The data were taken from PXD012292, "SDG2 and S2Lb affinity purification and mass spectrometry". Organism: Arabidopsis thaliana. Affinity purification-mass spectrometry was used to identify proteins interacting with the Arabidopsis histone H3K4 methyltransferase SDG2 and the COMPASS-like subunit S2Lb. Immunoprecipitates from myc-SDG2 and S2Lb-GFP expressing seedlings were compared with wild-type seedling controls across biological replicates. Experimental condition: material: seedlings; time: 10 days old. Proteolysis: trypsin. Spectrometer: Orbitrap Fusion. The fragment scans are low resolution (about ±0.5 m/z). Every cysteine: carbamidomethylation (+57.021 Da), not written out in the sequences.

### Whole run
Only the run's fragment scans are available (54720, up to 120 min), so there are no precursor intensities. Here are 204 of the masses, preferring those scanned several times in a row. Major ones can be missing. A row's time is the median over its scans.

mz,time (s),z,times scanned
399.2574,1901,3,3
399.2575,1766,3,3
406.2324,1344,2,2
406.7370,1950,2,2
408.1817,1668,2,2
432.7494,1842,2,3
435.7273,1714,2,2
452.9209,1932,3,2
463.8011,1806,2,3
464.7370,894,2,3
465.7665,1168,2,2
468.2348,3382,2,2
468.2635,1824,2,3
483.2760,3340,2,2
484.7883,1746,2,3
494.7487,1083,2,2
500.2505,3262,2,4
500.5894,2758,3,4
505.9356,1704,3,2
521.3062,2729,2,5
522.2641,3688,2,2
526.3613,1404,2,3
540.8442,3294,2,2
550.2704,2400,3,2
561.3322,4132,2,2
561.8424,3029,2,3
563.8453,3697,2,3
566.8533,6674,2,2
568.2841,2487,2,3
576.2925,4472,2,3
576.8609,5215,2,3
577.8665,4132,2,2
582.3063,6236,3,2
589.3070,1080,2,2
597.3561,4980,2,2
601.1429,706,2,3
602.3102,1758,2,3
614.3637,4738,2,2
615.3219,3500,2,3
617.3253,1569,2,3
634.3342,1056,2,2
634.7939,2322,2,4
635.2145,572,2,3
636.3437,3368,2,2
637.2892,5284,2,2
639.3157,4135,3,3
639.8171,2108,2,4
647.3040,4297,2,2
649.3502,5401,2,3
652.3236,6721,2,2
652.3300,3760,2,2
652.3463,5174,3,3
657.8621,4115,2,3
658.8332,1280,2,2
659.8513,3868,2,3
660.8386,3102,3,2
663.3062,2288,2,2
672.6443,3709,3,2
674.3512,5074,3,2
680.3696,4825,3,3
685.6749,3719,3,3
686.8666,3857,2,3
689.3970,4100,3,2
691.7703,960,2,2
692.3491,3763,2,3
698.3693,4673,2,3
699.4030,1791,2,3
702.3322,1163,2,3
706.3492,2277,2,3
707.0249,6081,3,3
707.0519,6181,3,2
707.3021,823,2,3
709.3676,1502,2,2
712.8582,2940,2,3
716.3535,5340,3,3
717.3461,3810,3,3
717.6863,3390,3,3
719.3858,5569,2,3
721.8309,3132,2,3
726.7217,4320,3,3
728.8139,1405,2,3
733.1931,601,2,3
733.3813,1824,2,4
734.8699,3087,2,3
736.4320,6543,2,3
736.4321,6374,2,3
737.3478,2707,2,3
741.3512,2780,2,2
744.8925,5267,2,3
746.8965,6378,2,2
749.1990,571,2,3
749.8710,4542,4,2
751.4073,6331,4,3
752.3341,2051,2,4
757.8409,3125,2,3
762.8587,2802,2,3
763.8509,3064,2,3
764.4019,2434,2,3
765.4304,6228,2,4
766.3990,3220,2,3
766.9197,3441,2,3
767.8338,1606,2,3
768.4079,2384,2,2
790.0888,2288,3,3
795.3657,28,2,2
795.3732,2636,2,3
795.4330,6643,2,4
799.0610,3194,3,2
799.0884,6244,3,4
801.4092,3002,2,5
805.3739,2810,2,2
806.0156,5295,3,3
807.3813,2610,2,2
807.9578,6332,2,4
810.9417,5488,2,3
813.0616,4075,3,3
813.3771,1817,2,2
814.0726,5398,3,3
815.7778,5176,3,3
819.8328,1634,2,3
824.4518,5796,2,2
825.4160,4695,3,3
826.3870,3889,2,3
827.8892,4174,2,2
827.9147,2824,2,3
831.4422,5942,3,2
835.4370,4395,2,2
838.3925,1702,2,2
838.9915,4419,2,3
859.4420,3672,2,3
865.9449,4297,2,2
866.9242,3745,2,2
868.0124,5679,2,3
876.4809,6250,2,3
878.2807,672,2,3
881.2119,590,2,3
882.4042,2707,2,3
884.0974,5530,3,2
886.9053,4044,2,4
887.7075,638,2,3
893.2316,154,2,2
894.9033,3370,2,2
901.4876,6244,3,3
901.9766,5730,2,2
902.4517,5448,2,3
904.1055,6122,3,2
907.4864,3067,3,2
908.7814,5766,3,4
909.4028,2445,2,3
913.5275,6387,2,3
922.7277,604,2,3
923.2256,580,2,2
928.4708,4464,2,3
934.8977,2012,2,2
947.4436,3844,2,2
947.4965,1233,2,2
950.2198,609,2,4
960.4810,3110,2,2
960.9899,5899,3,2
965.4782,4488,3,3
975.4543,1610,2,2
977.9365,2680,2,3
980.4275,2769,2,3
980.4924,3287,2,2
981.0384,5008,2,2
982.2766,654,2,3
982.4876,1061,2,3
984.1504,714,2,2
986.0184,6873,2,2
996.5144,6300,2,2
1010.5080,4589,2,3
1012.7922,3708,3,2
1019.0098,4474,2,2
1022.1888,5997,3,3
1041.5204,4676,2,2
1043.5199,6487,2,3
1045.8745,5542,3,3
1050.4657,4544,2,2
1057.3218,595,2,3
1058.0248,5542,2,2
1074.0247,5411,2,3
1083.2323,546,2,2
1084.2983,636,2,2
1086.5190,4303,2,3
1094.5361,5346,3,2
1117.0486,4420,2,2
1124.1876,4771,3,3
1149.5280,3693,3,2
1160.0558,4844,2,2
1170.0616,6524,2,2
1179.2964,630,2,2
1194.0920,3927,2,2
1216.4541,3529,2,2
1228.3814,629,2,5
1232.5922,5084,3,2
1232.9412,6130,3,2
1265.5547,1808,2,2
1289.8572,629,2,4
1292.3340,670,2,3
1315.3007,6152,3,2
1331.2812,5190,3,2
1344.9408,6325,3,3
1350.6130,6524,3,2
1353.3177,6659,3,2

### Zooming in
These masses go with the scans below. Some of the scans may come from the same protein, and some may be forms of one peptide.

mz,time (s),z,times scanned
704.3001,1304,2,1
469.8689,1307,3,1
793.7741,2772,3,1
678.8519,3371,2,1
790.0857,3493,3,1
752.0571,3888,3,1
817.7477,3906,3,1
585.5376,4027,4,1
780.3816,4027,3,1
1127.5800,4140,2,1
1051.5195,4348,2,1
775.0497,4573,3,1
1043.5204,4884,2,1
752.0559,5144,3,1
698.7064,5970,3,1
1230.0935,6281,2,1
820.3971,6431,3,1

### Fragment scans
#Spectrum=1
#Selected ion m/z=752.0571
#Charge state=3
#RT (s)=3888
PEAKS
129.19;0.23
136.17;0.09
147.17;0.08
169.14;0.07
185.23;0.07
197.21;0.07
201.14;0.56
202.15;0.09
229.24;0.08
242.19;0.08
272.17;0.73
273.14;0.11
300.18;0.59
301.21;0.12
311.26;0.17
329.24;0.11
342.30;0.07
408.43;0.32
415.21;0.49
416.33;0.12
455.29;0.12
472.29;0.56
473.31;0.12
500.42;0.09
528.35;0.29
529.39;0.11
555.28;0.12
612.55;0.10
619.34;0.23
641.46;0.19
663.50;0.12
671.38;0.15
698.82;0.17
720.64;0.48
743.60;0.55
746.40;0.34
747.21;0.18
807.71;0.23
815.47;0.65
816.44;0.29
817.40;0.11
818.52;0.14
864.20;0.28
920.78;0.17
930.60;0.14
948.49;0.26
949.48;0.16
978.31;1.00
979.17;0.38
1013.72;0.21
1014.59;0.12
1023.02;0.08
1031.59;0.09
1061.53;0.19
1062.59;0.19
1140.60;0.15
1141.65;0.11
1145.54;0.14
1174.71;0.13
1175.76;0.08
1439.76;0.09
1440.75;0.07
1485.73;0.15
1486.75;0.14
Ions assigned: y(1)+ = 147.17, y(4)+ = 472.29, y(5)+ = 619.34, y(7)+ = 815.47, y(7)++ = 408.43, y(8)+ = 930.60, y(9)+ = 1031.59, y(10)+ = 1145.54, y(14)+ = 1485.73, y(14)++ = 743.60, y(15)++ = 807.71, y(16)++ = 864.20, y(17)++ = 920.78, y(18)++ = 978.31, y(19)++ = 1013.72, b(1)+ = 229.24, b(2)+ = 300.18, b(3)+ = 415.21, b(4)+ = 528.35, b(5)+ = 641.46, b(10)++ = 555.28, b(11)++ = 612.55, b(13)+ = 1439.76, b(13)++ = 720.64, b(15)++ = 818.52, y(1)-H2O+ = 129.19, y(4)-NH3+ = 455.29, a(1)+ = 201.14, a(2)+ = 272.17, p-H2O+++ = 746.40, b(3)+ iso1 = 416.33, y(4)+ iso1 = 473.31, b(4)+ iso1 = 529.39, y(7)+ iso1 = 816.44, b(13)+ iso1 = 1440.75, y(14)+ iso1 = 1486.75
Best match: [Acetyl]-WADIIKPGSVNTDPVFPNNK
Posterior probability: 0.85
Also possible: none
From: Photosystem I chlorophyll a/b-binding protein 2, chloroplastic (LHCA2, Q9SYW8)

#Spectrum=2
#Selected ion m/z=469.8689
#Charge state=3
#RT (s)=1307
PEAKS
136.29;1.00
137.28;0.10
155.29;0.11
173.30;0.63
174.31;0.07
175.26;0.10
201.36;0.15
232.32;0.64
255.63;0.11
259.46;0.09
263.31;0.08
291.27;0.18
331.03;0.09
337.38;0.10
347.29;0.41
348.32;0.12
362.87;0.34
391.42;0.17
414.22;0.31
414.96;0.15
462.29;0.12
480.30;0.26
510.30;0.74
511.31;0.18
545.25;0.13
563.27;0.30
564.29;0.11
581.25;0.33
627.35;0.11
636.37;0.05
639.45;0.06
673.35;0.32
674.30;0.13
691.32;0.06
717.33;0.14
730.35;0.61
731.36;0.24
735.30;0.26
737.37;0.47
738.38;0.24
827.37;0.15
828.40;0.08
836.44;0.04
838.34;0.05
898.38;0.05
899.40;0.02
Ions assigned: y(1)+ = 175.26, y(2)+ = 232.32, y(3)+ = 347.29, y(4)+ = 510.30, y(4)++ = 255.63, y(5)+ = 673.35, y(5)++ = 337.38, y(6)+ = 730.35, y(7)+ = 827.37, y(7)++ = 414.22, b(2)++ = 155.29, b(4)+ = 480.30, b(5)+ = 581.25, b(5)++ = 291.27, b(7)+ = 735.30, b(8)+ = 898.38, b(4)-H2O+ = 462.29, b(5)-H2O+ = 563.27, b(7)-H2O+ = 717.33, immonium Y = 136.29, y(4)+ iso1 = 511.31, y(5)+ iso1 = 674.30, y(6)+ iso1 = 731.36, y(7)+ iso1 = 828.40, b(8)+ iso1 = 899.40
Best match: [Acetyl]-EHGNTPGYYDGR
Posterior probability: 0.80
Also possible: none
From: Ribulose bisphosphate carboxylase small subunit 2B, chloroplastic (RBCS-2B, P10797) (or a close relative), if the peptide is right

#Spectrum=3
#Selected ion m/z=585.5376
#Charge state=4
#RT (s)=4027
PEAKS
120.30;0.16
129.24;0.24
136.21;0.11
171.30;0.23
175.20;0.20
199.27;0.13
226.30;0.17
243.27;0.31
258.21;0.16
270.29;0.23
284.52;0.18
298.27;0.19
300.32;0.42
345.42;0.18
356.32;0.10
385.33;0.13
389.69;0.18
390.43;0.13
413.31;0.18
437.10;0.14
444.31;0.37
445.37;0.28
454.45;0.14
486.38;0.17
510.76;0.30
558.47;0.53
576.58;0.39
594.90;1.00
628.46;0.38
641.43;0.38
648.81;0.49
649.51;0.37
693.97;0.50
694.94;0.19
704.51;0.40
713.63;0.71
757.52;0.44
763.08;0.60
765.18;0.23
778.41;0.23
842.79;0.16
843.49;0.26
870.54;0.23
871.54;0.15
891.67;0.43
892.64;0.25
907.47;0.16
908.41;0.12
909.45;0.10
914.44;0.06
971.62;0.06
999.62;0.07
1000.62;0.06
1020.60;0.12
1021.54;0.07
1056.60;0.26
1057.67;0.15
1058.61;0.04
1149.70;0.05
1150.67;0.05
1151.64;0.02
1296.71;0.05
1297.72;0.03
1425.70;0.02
Ions assigned: y(1)+ = 175.20, y(5)+ = 641.43, y(6)+ = 778.41, y(7)+ = 907.47, y(7)++ = 454.45, y(8)+ = 1020.60, y(9)+ = 1149.70, y(10)+ = 1296.71, y(10)++ = 648.81, y(11)+ = 1425.70, y(11)++ = 713.63, y(12)++ = 763.08, y(14)++ = 891.67, y(14)+++ = 594.90, b(2)+ = 243.27, b(4)+ = 558.47, b(7)+ = 914.44, y(11)-H2O++ = 704.51, b(2)-NH3+ = 226.30, immonium F = 120.30, immonium Y = 136.21, y(7)+ iso1 = 908.41, y(8)+ iso1 = 1021.54, y(10)+ iso1 = 1297.72
Best match: NKW[Oxidation]IPCVEFELEHGFVYR
Posterior probability: 0.75
Also possible: none
From: Ribulose bisphosphate carboxylase small subunit 2B, chloroplastic (RBCS-2B, P10797) (or a close relative), if the peptide is right

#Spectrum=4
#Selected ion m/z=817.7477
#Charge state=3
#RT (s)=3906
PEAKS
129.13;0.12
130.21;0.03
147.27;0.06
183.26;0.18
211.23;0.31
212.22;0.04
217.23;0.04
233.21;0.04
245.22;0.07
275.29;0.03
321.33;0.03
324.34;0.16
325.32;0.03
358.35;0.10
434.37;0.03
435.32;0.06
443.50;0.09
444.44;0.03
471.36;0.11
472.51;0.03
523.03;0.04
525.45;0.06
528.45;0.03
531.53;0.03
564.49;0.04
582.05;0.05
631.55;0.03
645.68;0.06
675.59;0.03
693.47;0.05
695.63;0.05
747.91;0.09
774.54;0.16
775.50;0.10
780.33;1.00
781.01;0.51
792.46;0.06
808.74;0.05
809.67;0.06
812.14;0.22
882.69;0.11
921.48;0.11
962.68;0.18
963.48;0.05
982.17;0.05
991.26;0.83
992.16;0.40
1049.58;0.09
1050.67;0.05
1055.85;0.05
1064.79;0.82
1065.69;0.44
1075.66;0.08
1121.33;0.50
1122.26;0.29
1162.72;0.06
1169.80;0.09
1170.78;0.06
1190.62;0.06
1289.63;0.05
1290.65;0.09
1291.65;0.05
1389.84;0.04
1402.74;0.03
Ions assigned: y(1)+ = 147.27, y(2)+ = 275.29, y(3)+ = 435.32, y(5)+ = 693.47, y(6)+ = 792.46, y(7)+ = 921.48, y(8)+ = 1049.58, y(8)++ = 525.45, y(9)+ = 1162.72, y(9)++ = 582.05, y(10)++ = 631.55, y(11)+ = 1389.84, y(11)++ = 695.63, y(13)++ = 774.54, y(15)++ = 882.69, y(16)++ = 962.68, y(17)++ = 991.26, y(18)++ = 1064.79, y(19)++ = 1121.33, y(19)+++ = 747.91, y(20)++ = 1169.80, y(20)+++ = 780.33, b(2)+ = 211.23, b(3)+ = 324.34, b(4)+ = 471.36, b(5)+ = 528.45, b(11)+ = 1190.62, b(12)+ = 1289.63, b(13)+ = 1402.74, y(1)-H2O+ = 129.13, y(17)-H2O++ = 982.17, a(2)+ = 183.26, p-H2O+++ = 812.14, b(4)+ iso1 = 472.51, y(8)+ iso1 = 1050.67
Best match: LPLFGCTDSAQVLKEVEECKK
Posterior probability: 0.99
Also possible: none
From: Ribulose bisphosphate carboxylase small subunit 2B, chloroplastic (RBCS-2B, P10797) (or a close relative)

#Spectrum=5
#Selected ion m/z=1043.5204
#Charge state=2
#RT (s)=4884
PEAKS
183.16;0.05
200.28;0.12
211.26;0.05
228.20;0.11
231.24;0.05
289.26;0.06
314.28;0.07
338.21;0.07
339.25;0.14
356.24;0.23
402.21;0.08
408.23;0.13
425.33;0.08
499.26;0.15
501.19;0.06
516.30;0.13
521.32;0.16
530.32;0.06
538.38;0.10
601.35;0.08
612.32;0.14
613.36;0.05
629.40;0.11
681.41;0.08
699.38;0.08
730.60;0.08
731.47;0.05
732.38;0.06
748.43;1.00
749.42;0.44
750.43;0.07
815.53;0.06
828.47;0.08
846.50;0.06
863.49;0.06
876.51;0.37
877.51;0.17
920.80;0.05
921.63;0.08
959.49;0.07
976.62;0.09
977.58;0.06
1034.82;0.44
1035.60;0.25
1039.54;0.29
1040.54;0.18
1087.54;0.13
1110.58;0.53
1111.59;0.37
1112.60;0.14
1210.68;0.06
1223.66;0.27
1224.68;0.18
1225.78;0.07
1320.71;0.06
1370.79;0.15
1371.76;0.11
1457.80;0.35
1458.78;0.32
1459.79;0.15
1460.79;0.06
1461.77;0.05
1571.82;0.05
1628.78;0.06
Ions assigned: y(7)+ = 748.43, y(8)+ = 876.51, y(9)+ = 1039.54, y(10)+ = 1110.58, y(11)+ = 1223.66, y(12)+ = 1370.79, y(13)+ = 1457.80, b(2)+ = 228.20, b(3)+ = 356.24, b(4)+ = 516.30, b(5)+ = 629.40, b(7)+ = 863.49, b(8)+ = 976.62, b(10)+ = 1210.68, b(2)-NH3+ = 211.26, b(3)-H2O+ = 338.21, b(3)-NH3+ = 339.25, b(4)-NH3+ = 499.26, b(5)-NH3+ = 612.32, b(6)-NH3+ = 699.38, b(7)-NH3+ = 846.50, b(8)-NH3+ = 959.49, b(11)-H2O+ = 1320.71, a(2)+ = 200.28, a(5)+ = 601.35, p-H2O++ = 1034.82, b(5)-NH3+ iso1 = 613.36, y(7)+ iso1 = 749.42, y(8)+ iso1 = 877.51, b(8)+ iso1 = 977.58, y(9)+ iso1 = 1040.54, y(10)+ iso1 = 1111.59, y(11)+ iso1 = 1224.68, y(12)+ iso1 = 1371.76, y(13)+ iso1 = 1458.78
Best match: QVQCISFIAYKPPSFTEA
Posterior probability: 0.99
Also possible: none
From: Ribulose bisphosphate carboxylase small subunit 2B, chloroplastic (RBCS-2B, P10797) (or a close relative)

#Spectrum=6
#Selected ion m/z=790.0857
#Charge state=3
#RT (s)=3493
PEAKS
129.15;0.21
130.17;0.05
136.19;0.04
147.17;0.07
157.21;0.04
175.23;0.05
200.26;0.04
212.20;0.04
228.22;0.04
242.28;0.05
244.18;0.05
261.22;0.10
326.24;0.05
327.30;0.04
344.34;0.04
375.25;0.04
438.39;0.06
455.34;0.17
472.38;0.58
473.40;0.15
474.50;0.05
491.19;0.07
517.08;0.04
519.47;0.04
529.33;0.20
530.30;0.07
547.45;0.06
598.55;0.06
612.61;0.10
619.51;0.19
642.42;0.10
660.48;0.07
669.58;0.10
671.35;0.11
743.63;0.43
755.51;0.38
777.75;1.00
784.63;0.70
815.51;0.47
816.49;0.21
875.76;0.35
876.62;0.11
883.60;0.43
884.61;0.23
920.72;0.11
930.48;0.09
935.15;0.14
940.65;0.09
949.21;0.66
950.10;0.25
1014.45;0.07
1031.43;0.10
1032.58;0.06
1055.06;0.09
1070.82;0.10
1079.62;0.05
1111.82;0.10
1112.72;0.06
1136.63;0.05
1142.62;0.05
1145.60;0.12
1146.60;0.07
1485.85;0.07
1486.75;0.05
Relative to scan 1, the neutral mass is about 114.09 Da heavier. Shared peaks include that scan's y(5)+, y(7)+, y(8)+, y(9)+, y(10)+, y(14)+, y(14)++ and y(17)++. Moved by the same mass, divided by the ion's charge: scan 1's b(3)+ to 529.33 (b(4)+ here), b(4)+ to 642.42 (b(5)+ here), b(5)+ to 755.51 (b(6)+ here), b(10)++ to 612.61 (b(11)++ here), b(11)++ to 669.58 (b(12)++ here).
Ions assigned: y(1)+ = 147.17, y(2)+ = 261.22, y(3)+ = 375.25, y(4)+ = 472.38, y(5)+ = 619.51, y(7)+ = 815.51, y(8)+ = 930.48, y(9)+ = 1031.43, y(10)+ = 1145.60, y(14)+ = 1485.85, y(14)++ = 743.63, y(17)++ = 920.72, b(4)+ = 529.33, b(5)+ = 642.42, b(6)+ = 755.51, b(7)+ = 883.60, b(9)++ = 519.47, b(11)++ = 612.61, b(12)++ = 669.58, b(14)++ = 777.75, b(16)++ = 875.76, b(17)++ = 949.21, b(20)++ = 1111.82, y(2)-NH3+ = 244.18, y(4)-NH3+ = 455.34, b(2)-NH3+ = 326.24, b(12)-H2O++ = 660.48, a(1)+ or y(1)-H2O+ = 129.15, y(4)+ iso1 = 473.40, b(4)+ iso1 = 530.30, y(7)+ iso1 = 816.49, b(7)+ iso1 = 884.61, y(9)+ iso1 = 1032.58, y(10)+ iso1 = 1146.60, y(14)+ iso1 = 1486.75
Best match: RWADIIKPGSVNTDPVFPNNK
Posterior probability: 0.99
Also possible: none
From: Photosystem I chlorophyll a/b-binding protein 2, chloroplastic (LHCA2, Q9SYW8)

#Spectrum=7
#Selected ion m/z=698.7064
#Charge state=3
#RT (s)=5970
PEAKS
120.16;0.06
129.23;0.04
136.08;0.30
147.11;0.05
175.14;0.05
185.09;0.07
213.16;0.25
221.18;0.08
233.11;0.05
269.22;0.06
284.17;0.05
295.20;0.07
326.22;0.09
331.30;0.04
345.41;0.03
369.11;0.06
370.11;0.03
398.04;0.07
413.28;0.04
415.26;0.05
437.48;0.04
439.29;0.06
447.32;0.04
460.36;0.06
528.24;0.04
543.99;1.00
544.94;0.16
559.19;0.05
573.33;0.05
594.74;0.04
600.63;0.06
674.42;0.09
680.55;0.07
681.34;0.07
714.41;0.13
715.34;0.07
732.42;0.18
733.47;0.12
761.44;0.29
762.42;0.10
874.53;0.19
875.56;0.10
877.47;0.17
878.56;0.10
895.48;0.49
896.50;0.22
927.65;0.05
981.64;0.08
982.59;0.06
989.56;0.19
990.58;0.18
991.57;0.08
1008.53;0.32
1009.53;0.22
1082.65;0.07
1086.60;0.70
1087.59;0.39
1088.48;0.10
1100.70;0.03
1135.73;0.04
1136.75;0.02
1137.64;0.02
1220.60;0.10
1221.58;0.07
Ions assigned: y(1)+ = 147.11, y(3)+ = 331.30, y(4)+ = 460.36, y(6)+ = 674.42, y(7)+ = 761.44, y(8)+ = 874.53, y(9)+ = 989.56, y(10)+ = 1086.60, y(10)++ = 543.99, y(11)++ = 600.63, b(6)+ = 732.42, b(7)+ = 895.48, b(8)+ = 1008.53, b(10)+ = 1220.60, b(2)-H2O+ = 284.17, b(3)-H2O+ = 413.28, b(6)-H2O+ = 714.41, b(7)-H2O+ = 877.47, immonium F = 120.16, immonium Y = 136.08, y(7)+ iso1 = 762.42, y(8)+ iso1 = 875.56, b(7)-H2O+ iso1 = 878.56, b(7)+ iso1 = 896.50, b(8)+ iso1 = 1009.53, y(10)+ iso1 = 1087.59, b(10)+ iso1 = 1221.58
Best match: [Delta:H(2)C(2)]-KFETLSYLPDLSDVELAK
Posterior probability: 0.80
Also possible: none
From: Ribulose bisphosphate carboxylase small subunit 2B, chloroplastic (RBCS-2B, P10797) (or a close relative), if the peptide is right

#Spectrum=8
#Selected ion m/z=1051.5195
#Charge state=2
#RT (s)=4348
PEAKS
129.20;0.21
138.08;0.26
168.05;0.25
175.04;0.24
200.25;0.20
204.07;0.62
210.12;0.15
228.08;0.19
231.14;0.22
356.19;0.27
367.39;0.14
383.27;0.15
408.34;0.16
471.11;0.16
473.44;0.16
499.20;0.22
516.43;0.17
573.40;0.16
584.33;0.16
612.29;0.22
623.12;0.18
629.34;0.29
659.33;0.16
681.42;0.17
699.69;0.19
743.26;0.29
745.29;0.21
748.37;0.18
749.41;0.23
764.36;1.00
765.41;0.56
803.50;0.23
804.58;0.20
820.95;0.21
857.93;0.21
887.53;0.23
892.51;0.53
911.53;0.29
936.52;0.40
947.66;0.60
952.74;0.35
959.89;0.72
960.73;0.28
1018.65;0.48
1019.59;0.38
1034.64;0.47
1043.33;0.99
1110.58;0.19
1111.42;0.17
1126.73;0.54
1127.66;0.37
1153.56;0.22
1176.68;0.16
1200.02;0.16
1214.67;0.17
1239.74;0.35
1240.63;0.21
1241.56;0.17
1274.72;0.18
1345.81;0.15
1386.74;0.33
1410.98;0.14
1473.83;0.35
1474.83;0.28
Ions assigned: y(7)+ = 764.36, y(8)+ = 892.51, y(10)+ = 1126.73, y(11)+ = 1239.74, y(12)+ = 1386.74, y(13)+ = 1473.83, b(2)+ = 228.08, b(3)+ = 356.19, b(4)+ = 516.43, b(5)+ = 629.34, b(2)-H2O+ = 210.12, b(4)-NH3+ = 499.20, b(5)-NH3+ = 612.29, a(2)+ = 200.25, y(7)+ iso1 = 765.41, y(10)+ iso1 = 1127.66, y(11)+ iso1 = 1240.63, y(13)+ iso1 = 1474.83
Best match: QVQCISFIAYKP[Oxidation]PSFTEA
Posterior probability: 0.35
Also possible: QVQCISFIAYKPP[Oxidation]SFTEA (0.35)
Localization is not certain.
From: Ribulose bisphosphate carboxylase small subunit 2B, chloroplastic (RBCS-2B, P10797) (or a close relative), if the peptide is right

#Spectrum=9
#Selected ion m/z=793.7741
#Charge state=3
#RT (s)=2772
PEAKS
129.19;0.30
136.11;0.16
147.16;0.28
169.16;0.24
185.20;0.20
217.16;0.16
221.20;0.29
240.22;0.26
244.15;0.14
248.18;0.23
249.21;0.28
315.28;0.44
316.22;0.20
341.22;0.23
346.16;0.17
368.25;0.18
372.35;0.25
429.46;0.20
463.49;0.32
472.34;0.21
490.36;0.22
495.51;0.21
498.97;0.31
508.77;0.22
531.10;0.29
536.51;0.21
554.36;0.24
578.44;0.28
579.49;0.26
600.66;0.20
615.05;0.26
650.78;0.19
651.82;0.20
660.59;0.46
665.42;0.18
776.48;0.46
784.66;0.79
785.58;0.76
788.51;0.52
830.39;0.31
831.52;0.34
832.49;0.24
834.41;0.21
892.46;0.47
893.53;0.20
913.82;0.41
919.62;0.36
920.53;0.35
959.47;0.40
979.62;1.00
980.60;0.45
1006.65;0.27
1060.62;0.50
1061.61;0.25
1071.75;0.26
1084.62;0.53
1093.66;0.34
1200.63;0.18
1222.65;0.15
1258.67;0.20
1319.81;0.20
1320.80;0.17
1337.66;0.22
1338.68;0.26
Ions assigned: y(1)+ = 147.16, y(3)+ = 372.35, y(10)+ = 979.62, y(10)++ = 490.36, y(13)+ = 1222.65, y(14)+ = 1319.81, y(14)++ = 660.59, y(20)++ = 913.82, y(24)++ = 1084.62, b(7)+ = 554.36, b(11)+ = 892.46, b(12)++ = 495.51, b(13)+ = 1060.62, b(13)++ = 531.10, b(15)++ = 615.05, b(16)++ = 650.78, b(19)++ = 784.66, b(22)++ = 919.62, b(11)+ iso1 = 893.53, y(10)+ iso1 = 980.60, b(13)+ iso1 = 1061.61, y(14)+ iso1 = 1320.80
Best match: GPGGDVAPVAAPAPAATPAPTAAVPKK
Posterior probability: 0.90
Also possible: none
From: Large ribosomal subunit protein eL19x (RPL19A, Q9SRX2)

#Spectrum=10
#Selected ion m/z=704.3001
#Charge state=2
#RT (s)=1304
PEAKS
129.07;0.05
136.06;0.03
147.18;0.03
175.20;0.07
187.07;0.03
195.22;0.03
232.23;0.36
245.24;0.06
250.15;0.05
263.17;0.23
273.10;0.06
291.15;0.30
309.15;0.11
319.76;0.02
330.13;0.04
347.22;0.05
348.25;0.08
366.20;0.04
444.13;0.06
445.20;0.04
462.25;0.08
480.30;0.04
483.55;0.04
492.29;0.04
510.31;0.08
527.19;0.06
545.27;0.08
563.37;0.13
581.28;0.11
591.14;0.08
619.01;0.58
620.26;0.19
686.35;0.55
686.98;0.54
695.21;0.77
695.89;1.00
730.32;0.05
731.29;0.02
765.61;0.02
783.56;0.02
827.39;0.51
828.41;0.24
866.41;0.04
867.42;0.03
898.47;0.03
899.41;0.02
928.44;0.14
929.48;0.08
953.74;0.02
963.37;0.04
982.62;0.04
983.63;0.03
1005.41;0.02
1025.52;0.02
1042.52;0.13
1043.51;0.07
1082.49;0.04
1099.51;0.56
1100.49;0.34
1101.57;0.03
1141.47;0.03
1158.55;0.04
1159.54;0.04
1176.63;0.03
Ions assigned: y(1)+ = 175.20, y(2)+ = 232.23, y(3)+ = 347.22, y(4)+ = 510.31, y(6)+ = 730.32, y(7)+ = 827.39, y(8)+ = 928.44, y(9)+ = 1042.52, y(10)+ = 1099.51, y(11)++ = 619.01, b(2)+ = 309.15, b(3)+ = 366.20, b(4)+ = 480.30, b(5)+ = 581.28, b(8)+ = 898.47, b(10)+ = 1176.63, y(3)-NH3+ = 330.13, y(4)-H2O+ = 492.29, y(9)-NH3+ = 1025.52, y(10)-NH3+ = 1082.49, b(2)-H2O+ = 291.15, b(3)-H2O+ = 348.25, b(4)-H2O+ = 462.25, b(5)-H2O+ = 563.37, b(10)-H2O+ = 1158.55, b(10)-NH3+ = 1159.54, p-H2O++ = 695.21, immonium Y = 136.06, y(6)+ iso1 = 731.29, y(7)+ iso1 = 828.41, y(8)+ iso1 = 929.48, y(10)+ iso1 = 1100.49
Best match: [Acetyl]-EHGNTPGYYDGR
Posterior probability: 0.75
Also possible: none
From: Ribulose bisphosphate carboxylase small subunit 2B, chloroplastic (RBCS-2B, P10797) (or a close relative), if the peptide is right

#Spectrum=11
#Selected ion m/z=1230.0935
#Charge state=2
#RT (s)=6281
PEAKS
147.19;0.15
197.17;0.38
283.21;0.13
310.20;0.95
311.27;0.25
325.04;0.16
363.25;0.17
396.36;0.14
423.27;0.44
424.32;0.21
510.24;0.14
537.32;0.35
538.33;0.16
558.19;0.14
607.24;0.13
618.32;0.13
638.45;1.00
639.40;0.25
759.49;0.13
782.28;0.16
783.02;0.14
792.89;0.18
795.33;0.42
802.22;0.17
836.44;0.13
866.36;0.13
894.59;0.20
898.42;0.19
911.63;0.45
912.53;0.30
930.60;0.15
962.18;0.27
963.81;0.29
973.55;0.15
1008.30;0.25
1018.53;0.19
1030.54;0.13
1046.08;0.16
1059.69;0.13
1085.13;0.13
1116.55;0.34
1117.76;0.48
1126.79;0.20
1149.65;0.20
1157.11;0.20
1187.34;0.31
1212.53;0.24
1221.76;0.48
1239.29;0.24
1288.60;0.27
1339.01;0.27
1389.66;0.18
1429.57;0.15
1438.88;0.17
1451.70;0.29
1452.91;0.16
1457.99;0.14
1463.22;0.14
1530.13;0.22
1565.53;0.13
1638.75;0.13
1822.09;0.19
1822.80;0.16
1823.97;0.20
Ions assigned: y(1)+ = 147.19, y(3)+ = 363.25, y(4)+ = 510.24, y(7)+ = 930.60, y(8)+ = 1059.69, y(9)+ = 1116.55, y(11)+ = 1288.60, y(12)+ = 1451.70, y(15)++ = 911.63, y(16)++ = 962.18, b(2)+ = 197.17, b(3)+ = 310.20, b(4)+ = 423.27, b(5)+ = 537.32, b(6)+ = 638.45, b(5)+ iso1 = 538.33, b(6)+ iso1 = 639.40
Best match: [Delta:H(2)C(2)]-IGILNTPSWYTAGEQEYFTDK
Posterior probability: 0.90
Also possible: none
From: Photosystem I chlorophyll a/b-binding protein 2, chloroplastic (LHCA2, Q9SYW8)

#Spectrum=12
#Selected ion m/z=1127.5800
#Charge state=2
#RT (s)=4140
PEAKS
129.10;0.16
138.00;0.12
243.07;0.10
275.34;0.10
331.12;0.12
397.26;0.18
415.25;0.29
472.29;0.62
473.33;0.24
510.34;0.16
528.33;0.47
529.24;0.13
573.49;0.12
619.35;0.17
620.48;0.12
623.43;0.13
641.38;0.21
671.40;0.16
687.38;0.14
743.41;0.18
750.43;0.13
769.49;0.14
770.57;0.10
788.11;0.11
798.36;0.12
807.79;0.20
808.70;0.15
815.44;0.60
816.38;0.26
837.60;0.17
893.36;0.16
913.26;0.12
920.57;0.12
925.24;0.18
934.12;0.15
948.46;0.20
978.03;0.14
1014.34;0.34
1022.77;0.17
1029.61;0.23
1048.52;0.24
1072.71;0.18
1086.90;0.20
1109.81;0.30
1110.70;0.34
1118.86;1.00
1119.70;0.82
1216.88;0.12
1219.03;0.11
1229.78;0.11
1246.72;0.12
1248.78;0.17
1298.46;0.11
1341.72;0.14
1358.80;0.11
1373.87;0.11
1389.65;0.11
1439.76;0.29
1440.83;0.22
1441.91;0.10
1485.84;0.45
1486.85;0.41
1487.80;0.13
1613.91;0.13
Ions assigned: y(4)+ = 472.29, y(5)+ = 619.35, y(7)+ = 815.44, y(10)++ = 573.49, y(14)+ = 1485.84, y(14)++ = 743.41, y(15)+ = 1613.91, y(17)++ = 920.57, y(18)++ = 978.03, b(3)+ = 415.25, b(4)+ = 528.33, b(5)+ = 641.38, b(6)+ = 769.49, b(13)+ = 1439.76, y(1)-H2O+ = 129.10, b(3)-H2O+ = 397.26, b(4)-H2O+ = 510.34, b(5)-H2O+ = 623.43, p-H2O++ = 1118.86, y(4)+ iso1 = 473.33, b(4)+ iso1 = 529.24, y(7)+ iso1 = 816.38, b(13)+ iso1 = 1440.83, y(14)+ iso1 = 1486.85
Best match: [Acetyl]-WADIIKPGSVNTDPVFPNNK
Posterior probability: 0.35
Also possible: none
From: Photosystem I chlorophyll a/b-binding protein 2, chloroplastic (LHCA2, Q9SYW8), if the peptide is right

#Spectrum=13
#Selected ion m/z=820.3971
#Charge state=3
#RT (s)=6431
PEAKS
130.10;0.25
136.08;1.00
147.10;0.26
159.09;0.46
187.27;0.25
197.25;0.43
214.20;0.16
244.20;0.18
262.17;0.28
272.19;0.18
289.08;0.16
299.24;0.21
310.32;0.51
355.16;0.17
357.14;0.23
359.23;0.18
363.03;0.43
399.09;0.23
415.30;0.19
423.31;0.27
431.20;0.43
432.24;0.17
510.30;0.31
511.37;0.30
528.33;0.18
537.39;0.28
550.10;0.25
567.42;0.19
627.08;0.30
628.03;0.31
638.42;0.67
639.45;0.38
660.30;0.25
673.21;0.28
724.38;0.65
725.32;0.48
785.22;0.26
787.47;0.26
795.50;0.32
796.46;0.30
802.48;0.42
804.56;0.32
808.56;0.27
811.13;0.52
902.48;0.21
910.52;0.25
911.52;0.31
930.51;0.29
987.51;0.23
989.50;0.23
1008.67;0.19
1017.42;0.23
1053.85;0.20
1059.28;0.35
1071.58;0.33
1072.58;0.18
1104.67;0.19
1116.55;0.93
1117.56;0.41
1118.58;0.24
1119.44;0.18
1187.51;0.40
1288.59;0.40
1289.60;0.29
Same neutral mass as scan 11, at another charge, but 2 min later. The peaks in common include that scan's y(1)+, y(3)+, y(4)+, y(7)+, y(8)+, y(9)+, y(11)+ and y(15)++.
Ions assigned: y(1)+ = 147.10, y(2)+ = 262.17, y(3)+ = 363.03, y(4)+ = 510.30, y(5)+ = 673.21, y(6)+ = 802.48, y(7)+ = 930.51, y(8)+ = 1059.28, y(9)+ = 1116.55, y(10)+ = 1187.51, y(11)+ = 1288.59, y(15)++ = 911.52, b(2)+ = 197.25, b(3)+ = 310.32, b(4)+ = 423.31, b(5)+ = 537.39, b(6)+ = 638.42, b(9)+ = 1008.67, y(1)-NH3+ = 130.10, y(2)-H2O+ = 244.20, y(15)-H2O++ = 902.48, b(8)-H2O+ = 804.56, b(11)-H2O++ = 628.03, immonium Y = 136.08, immonium W = 159.09, y(9)+ iso1 = 1117.56, y(11)+ iso1 = 1289.60
Best match: [Delta:H(2)C(2)]-IGILNTPSWYTAGEQEYFTDK
Posterior probability: 0.85
Also possible: none
From: Photosystem I chlorophyll a/b-binding protein 2, chloroplastic (LHCA2, Q9SYW8)

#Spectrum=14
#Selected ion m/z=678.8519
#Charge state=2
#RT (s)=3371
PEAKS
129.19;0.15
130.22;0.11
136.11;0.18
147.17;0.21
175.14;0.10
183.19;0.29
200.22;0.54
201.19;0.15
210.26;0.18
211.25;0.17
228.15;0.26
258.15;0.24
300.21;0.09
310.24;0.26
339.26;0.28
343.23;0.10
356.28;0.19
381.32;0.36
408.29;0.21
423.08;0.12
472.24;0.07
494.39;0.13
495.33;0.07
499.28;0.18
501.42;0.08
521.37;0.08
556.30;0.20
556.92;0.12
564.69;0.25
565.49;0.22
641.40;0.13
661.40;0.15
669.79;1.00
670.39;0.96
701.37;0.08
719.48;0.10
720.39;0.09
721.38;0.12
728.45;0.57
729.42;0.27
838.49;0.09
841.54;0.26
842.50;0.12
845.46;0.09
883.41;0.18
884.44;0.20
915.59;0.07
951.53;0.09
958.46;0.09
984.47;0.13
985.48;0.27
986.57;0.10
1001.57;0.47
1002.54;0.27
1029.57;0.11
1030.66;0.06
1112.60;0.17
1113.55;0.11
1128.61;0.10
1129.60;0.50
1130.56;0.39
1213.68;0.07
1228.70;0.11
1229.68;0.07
Against scan 5, the neutral mass is about 729.34 Da lighter. The peaks in common include scan 5's b(2)+ and b(3)+. Shifted by that mass: that scan's y(8)+ to 147.17 (y(1)+ here), y(9)+ to 310.24 (y(2)+ here), y(10)+ to 381.32 (y(3)+ here), y(11)+ to 494.39 (y(4)+ here), y(12)+ to 641.40 (y(5)+ here).
Ions assigned: y(1)+ = 147.17, y(2)+ = 310.24, y(3)+ = 381.32, y(4)+ = 494.39, y(5)+ = 641.40, y(6)+ = 728.45, y(7)+ = 841.54, y(8)+ = 1001.57, y(8)++ = 501.42, y(9)+ = 1129.60, y(10)+ = 1228.70, b(2)+ = 228.15, b(3)+ = 356.28, y(1)-H2O+ = 129.19, y(9)-NH3+ = 1112.60, b(2)-H2O+ = 210.26, b(3)-NH3+ = 339.26, b(4)-NH3+ = 499.28, b(7)-H2O+ = 845.46, b(8)-H2O+ = 958.46, b(9)-H2O+ = 1029.57, a(2)+ = 200.22, p-H2O++ = 669.79, immonium Y = 136.11, y(6)+ iso1 = 729.42, y(7)+ iso1 = 842.50, y(8)+ iso1 = 1002.54, y(9)-NH3+ iso1 = 1113.55, y(9)+ iso1 = 1130.56, y(10)+ iso1 = 1229.68
Best match: QVQCISFIAYK
Posterior probability: 0.99
Also possible: none
From: Ribulose bisphosphate carboxylase small subunit 2B, chloroplastic (RBCS-2B, P10797) (or a close relative)

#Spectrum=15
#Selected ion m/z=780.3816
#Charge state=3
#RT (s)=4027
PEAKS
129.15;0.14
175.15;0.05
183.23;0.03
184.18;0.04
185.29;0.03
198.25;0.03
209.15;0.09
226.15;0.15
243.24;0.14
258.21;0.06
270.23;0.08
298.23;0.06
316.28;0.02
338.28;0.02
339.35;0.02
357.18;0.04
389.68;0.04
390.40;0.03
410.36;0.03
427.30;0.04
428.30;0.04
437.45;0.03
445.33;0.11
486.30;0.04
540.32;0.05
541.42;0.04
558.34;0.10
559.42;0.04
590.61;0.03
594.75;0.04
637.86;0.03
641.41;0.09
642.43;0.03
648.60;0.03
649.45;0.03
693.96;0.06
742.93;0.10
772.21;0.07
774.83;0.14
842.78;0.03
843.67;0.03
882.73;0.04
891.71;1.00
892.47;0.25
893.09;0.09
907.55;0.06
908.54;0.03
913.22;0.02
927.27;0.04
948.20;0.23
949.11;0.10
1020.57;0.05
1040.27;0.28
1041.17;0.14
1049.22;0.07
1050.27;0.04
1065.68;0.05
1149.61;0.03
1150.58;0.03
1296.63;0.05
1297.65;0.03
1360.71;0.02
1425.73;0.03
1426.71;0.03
Ions assigned: y(1)+ = 175.15, y(2)+ = 338.28, y(3)+ = 437.45, y(5)+ = 641.41, y(7)+ = 907.55, y(8)+ = 1020.57, y(9)+ = 1149.61, y(10)+ = 1296.63, y(11)+ = 1425.73, y(14)++ = 891.71, y(15)++ = 948.20, y(16)++ = 1049.22, b(2)+ = 243.24, b(3)+ = 445.33, b(4)+ = 558.34, y(16)-H2O++ = 1040.27, b(2)-NH3+ = 226.15, b(3)-H2O+ = 427.30, b(4)-H2O+ = 540.32, p-H2O+++ = 774.83, b(4)+ iso1 = 559.42, y(5)+ iso1 = 642.43, y(7)+ iso1 = 908.54, y(9)+ iso1 = 1150.58, y(10)+ iso1 = 1297.65, y(11)+ iso1 = 1426.71
Best match: NKW[Oxidation]IPCVEFELEHGFVYR
Posterior probability: 0.90
Also possible: none
From: Ribulose bisphosphate carboxylase small subunit 2B, chloroplastic (RBCS-2B, P10797) (or a close relative)

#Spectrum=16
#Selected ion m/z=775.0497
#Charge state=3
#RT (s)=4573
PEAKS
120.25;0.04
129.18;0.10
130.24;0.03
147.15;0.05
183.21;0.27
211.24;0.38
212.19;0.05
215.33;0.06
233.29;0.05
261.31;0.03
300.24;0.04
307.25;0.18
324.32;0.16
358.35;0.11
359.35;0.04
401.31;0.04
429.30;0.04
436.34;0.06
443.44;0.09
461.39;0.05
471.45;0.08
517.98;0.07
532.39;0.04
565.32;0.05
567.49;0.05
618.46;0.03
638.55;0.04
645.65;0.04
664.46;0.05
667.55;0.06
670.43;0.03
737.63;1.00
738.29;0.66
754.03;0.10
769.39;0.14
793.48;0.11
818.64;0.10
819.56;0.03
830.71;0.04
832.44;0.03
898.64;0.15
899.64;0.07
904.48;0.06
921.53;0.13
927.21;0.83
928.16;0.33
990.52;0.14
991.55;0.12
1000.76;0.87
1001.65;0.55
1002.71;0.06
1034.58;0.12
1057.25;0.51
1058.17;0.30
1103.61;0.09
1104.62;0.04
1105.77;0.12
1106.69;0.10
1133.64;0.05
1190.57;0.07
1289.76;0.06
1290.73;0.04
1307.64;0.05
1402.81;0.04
Relative to scan 4, this peptide measures about 128.09 Da lighter. Shared peaks include that scan's b(2)+, b(3)+, b(4)+, b(11)+, b(12)+, b(13)+ and y(1)+. Shifted by that mass: that scan's y(3)+ to 307.25 (y(2)+ here), y(5)+ to 565.32 (y(4)+ here), y(6)+ to 664.46 (y(5)+ here), y(7)+ to 793.48 (y(6)+ here), y(8)+ to 921.53 (y(7)+ here).
Ions assigned: y(1)+ = 147.15, y(2)+ = 307.25, y(3)+ = 436.34, y(4)+ = 565.32, y(5)+ = 664.46, y(6)+ = 793.48, y(7)+ = 921.53, y(7)++ = 461.39, y(8)+ = 1034.58, y(8)++ = 517.98, y(9)+ = 1133.64, y(9)++ = 567.49, y(14)++ = 818.64, y(15)++ = 898.64, y(16)++ = 927.21, y(17)++ = 1000.76, y(18)++ = 1057.25, y(19)++ = 1105.77, y(19)+++ = 737.63, b(2)+ = 211.24, b(3)+ = 324.32, b(4)+ = 471.45, b(11)+ = 1190.57, b(12)+ = 1289.76, b(13)+ = 1402.81, b(15)++ = 830.71, y(1)-H2O+ = 129.18, b(6)-H2O+ = 670.43, a(2)+ = 183.21, a(4)+ = 443.44, p-H2O+++ = 769.39, immonium F = 120.25, b(12)+ iso1 = 1290.73
Best match: LPLFGCTDSAQVLKEVEECK
Posterior probability: 0.99
Also possible: none
From: Ribulose bisphosphate carboxylase small subunit 2B, chloroplastic (RBCS-2B, P10797) (or a close relative)

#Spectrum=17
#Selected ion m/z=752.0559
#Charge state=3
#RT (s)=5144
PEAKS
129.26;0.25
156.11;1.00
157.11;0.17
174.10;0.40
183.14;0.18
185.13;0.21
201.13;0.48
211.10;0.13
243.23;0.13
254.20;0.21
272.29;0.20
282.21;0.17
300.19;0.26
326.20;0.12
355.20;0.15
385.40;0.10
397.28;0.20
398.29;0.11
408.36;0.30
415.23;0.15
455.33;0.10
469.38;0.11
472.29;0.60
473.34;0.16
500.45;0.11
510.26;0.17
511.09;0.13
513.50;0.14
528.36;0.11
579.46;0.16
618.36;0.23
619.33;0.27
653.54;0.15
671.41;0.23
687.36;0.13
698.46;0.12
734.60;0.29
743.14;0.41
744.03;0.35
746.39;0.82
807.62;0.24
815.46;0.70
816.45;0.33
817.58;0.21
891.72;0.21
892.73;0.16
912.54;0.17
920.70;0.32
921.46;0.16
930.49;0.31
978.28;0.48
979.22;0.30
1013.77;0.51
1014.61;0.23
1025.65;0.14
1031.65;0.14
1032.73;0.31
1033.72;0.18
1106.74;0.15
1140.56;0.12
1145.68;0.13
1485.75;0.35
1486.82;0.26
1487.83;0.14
The same precursor as scan 1, but 21 min later. Recurring here: scan 1's y(9)+, y(10)+, y(14)+, y(14)++, y(15)++, y(17)++, y(18)++ and y(19)++.
Ions assigned: y(4)+ = 472.29, y(5)+ = 619.33, y(7)+ = 815.46, y(7)++ = 408.36, y(8)+ = 930.49, y(9)+ = 1031.65, y(10)+ = 1145.68, y(14)+ = 1485.75, y(14)++ = 743.14, y(15)++ = 807.62, y(17)++ = 920.70, y(18)++ = 978.28, y(19)++ = 1013.77, b(2)+ = 300.19, b(3)+ = 415.23, b(4)+ = 528.36, b(6)++ = 385.40, y(2)-H2O+ = 243.23, y(4)-NH3+ = 455.33, y(14)-H2O++ = 734.60, b(2)-H2O+ = 282.21, b(4)-H2O+ = 510.26, a(1)+ = 201.13, p-H2O+++ = 746.39, y(4)+ iso1 = 473.34, y(7)+ iso1 = 816.45, y(14)+ iso1 = 1486.82
Best match: [Acetyl]-WADIIKPGSVNTDPVFPNNK
Posterior probability: 0.65
Also possible: none
From: Photosystem I chlorophyll a/b-binding protein 2, chloroplastic (LHCA2, Q9SYW8), if the peptide is right

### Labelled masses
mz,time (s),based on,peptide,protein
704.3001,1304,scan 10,[Acetyl]-EHGNTPGYYDGR (uncertain),"RBCS-2B (or a close relative), if the peptide is right"
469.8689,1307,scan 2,[Acetyl]-EHGNTPGYYDGR (uncertain),"RBCS-2B (or a close relative), if the peptide is right"
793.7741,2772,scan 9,GPGGDVAPVAAPAPAATPAPTAAVPKK,RPL19A
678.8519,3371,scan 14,QVQCISFIAYK,RBCS-2B (or a close relative)
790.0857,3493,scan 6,RWADIIKPGSVNTDPVFPNNK,LHCA2
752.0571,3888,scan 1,[Acetyl]-WADIIKPGSVNTDPVFPNNK,LHCA2
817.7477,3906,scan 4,LPLFGCTDSAQVLKEVEECKK,RBCS-2B (or a close relative)
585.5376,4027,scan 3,NKW[Oxidation]IPCVEFELEHGFVYR (uncertain),"RBCS-2B (or a close relative), if the peptide is right"
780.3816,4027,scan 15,NKW[Oxidation]IPCVEFELEHGFVYR,RBCS-2B (or a close relative)
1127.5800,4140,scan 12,[Acetyl]-WADIIKPGSVNTDPVFPNNK (only a guess),"LHCA2, if the peptide is right"
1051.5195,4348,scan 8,QVQCISFIAYKP[Oxidation]PSFTEA (only a guess),"RBCS-2B (or a close relative), if the peptide is right"
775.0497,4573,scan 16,LPLFGCTDSAQVLKEVEECK,RBCS-2B (or a close relative)
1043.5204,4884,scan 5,QVQCISFIAYKPPSFTEA,RBCS-2B (or a close relative)
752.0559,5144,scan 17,[Acetyl]-WADIIKPGSVNTDPVFPNNK (uncertain),"LHCA2, if the peptide is right"
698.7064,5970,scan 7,[Delta:H(2)C(2)]-KFETLSYLPDLSDVELAK (uncertain),"RBCS-2B (or a close relative), if the peptide is right"
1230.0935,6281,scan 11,[Delta:H(2)C(2)]-IGILNTPSWYTAGEQEYFTDK,LHCA2
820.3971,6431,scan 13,[Delta:H(2)C(2)]-IGILNTPSWYTAGEQEYFTDK,LHCA2

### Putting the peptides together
- Scans 1, 6, 11 and 13: 3 peptides of Photosystem I chlorophyll a/b-binding protein 2, chloroplastic (LHCA2, Q9SYW8). These scans cover residues 117-137 and 155-175 of its 257 residues. Scans 12 and 17 may belong here too.
- Scans 4, 5, 14, 15 and 16: 5 peptides of Ribulose bisphosphate carboxylase small subunit 2B, chloroplastic (RBCS-2B, P10797). These scans cover residues 91-108, 127-147 and 164-181 of its 181 residues. Each could also come from a close relative. Scans 2, 3, 7, 8 and 10 may belong here too.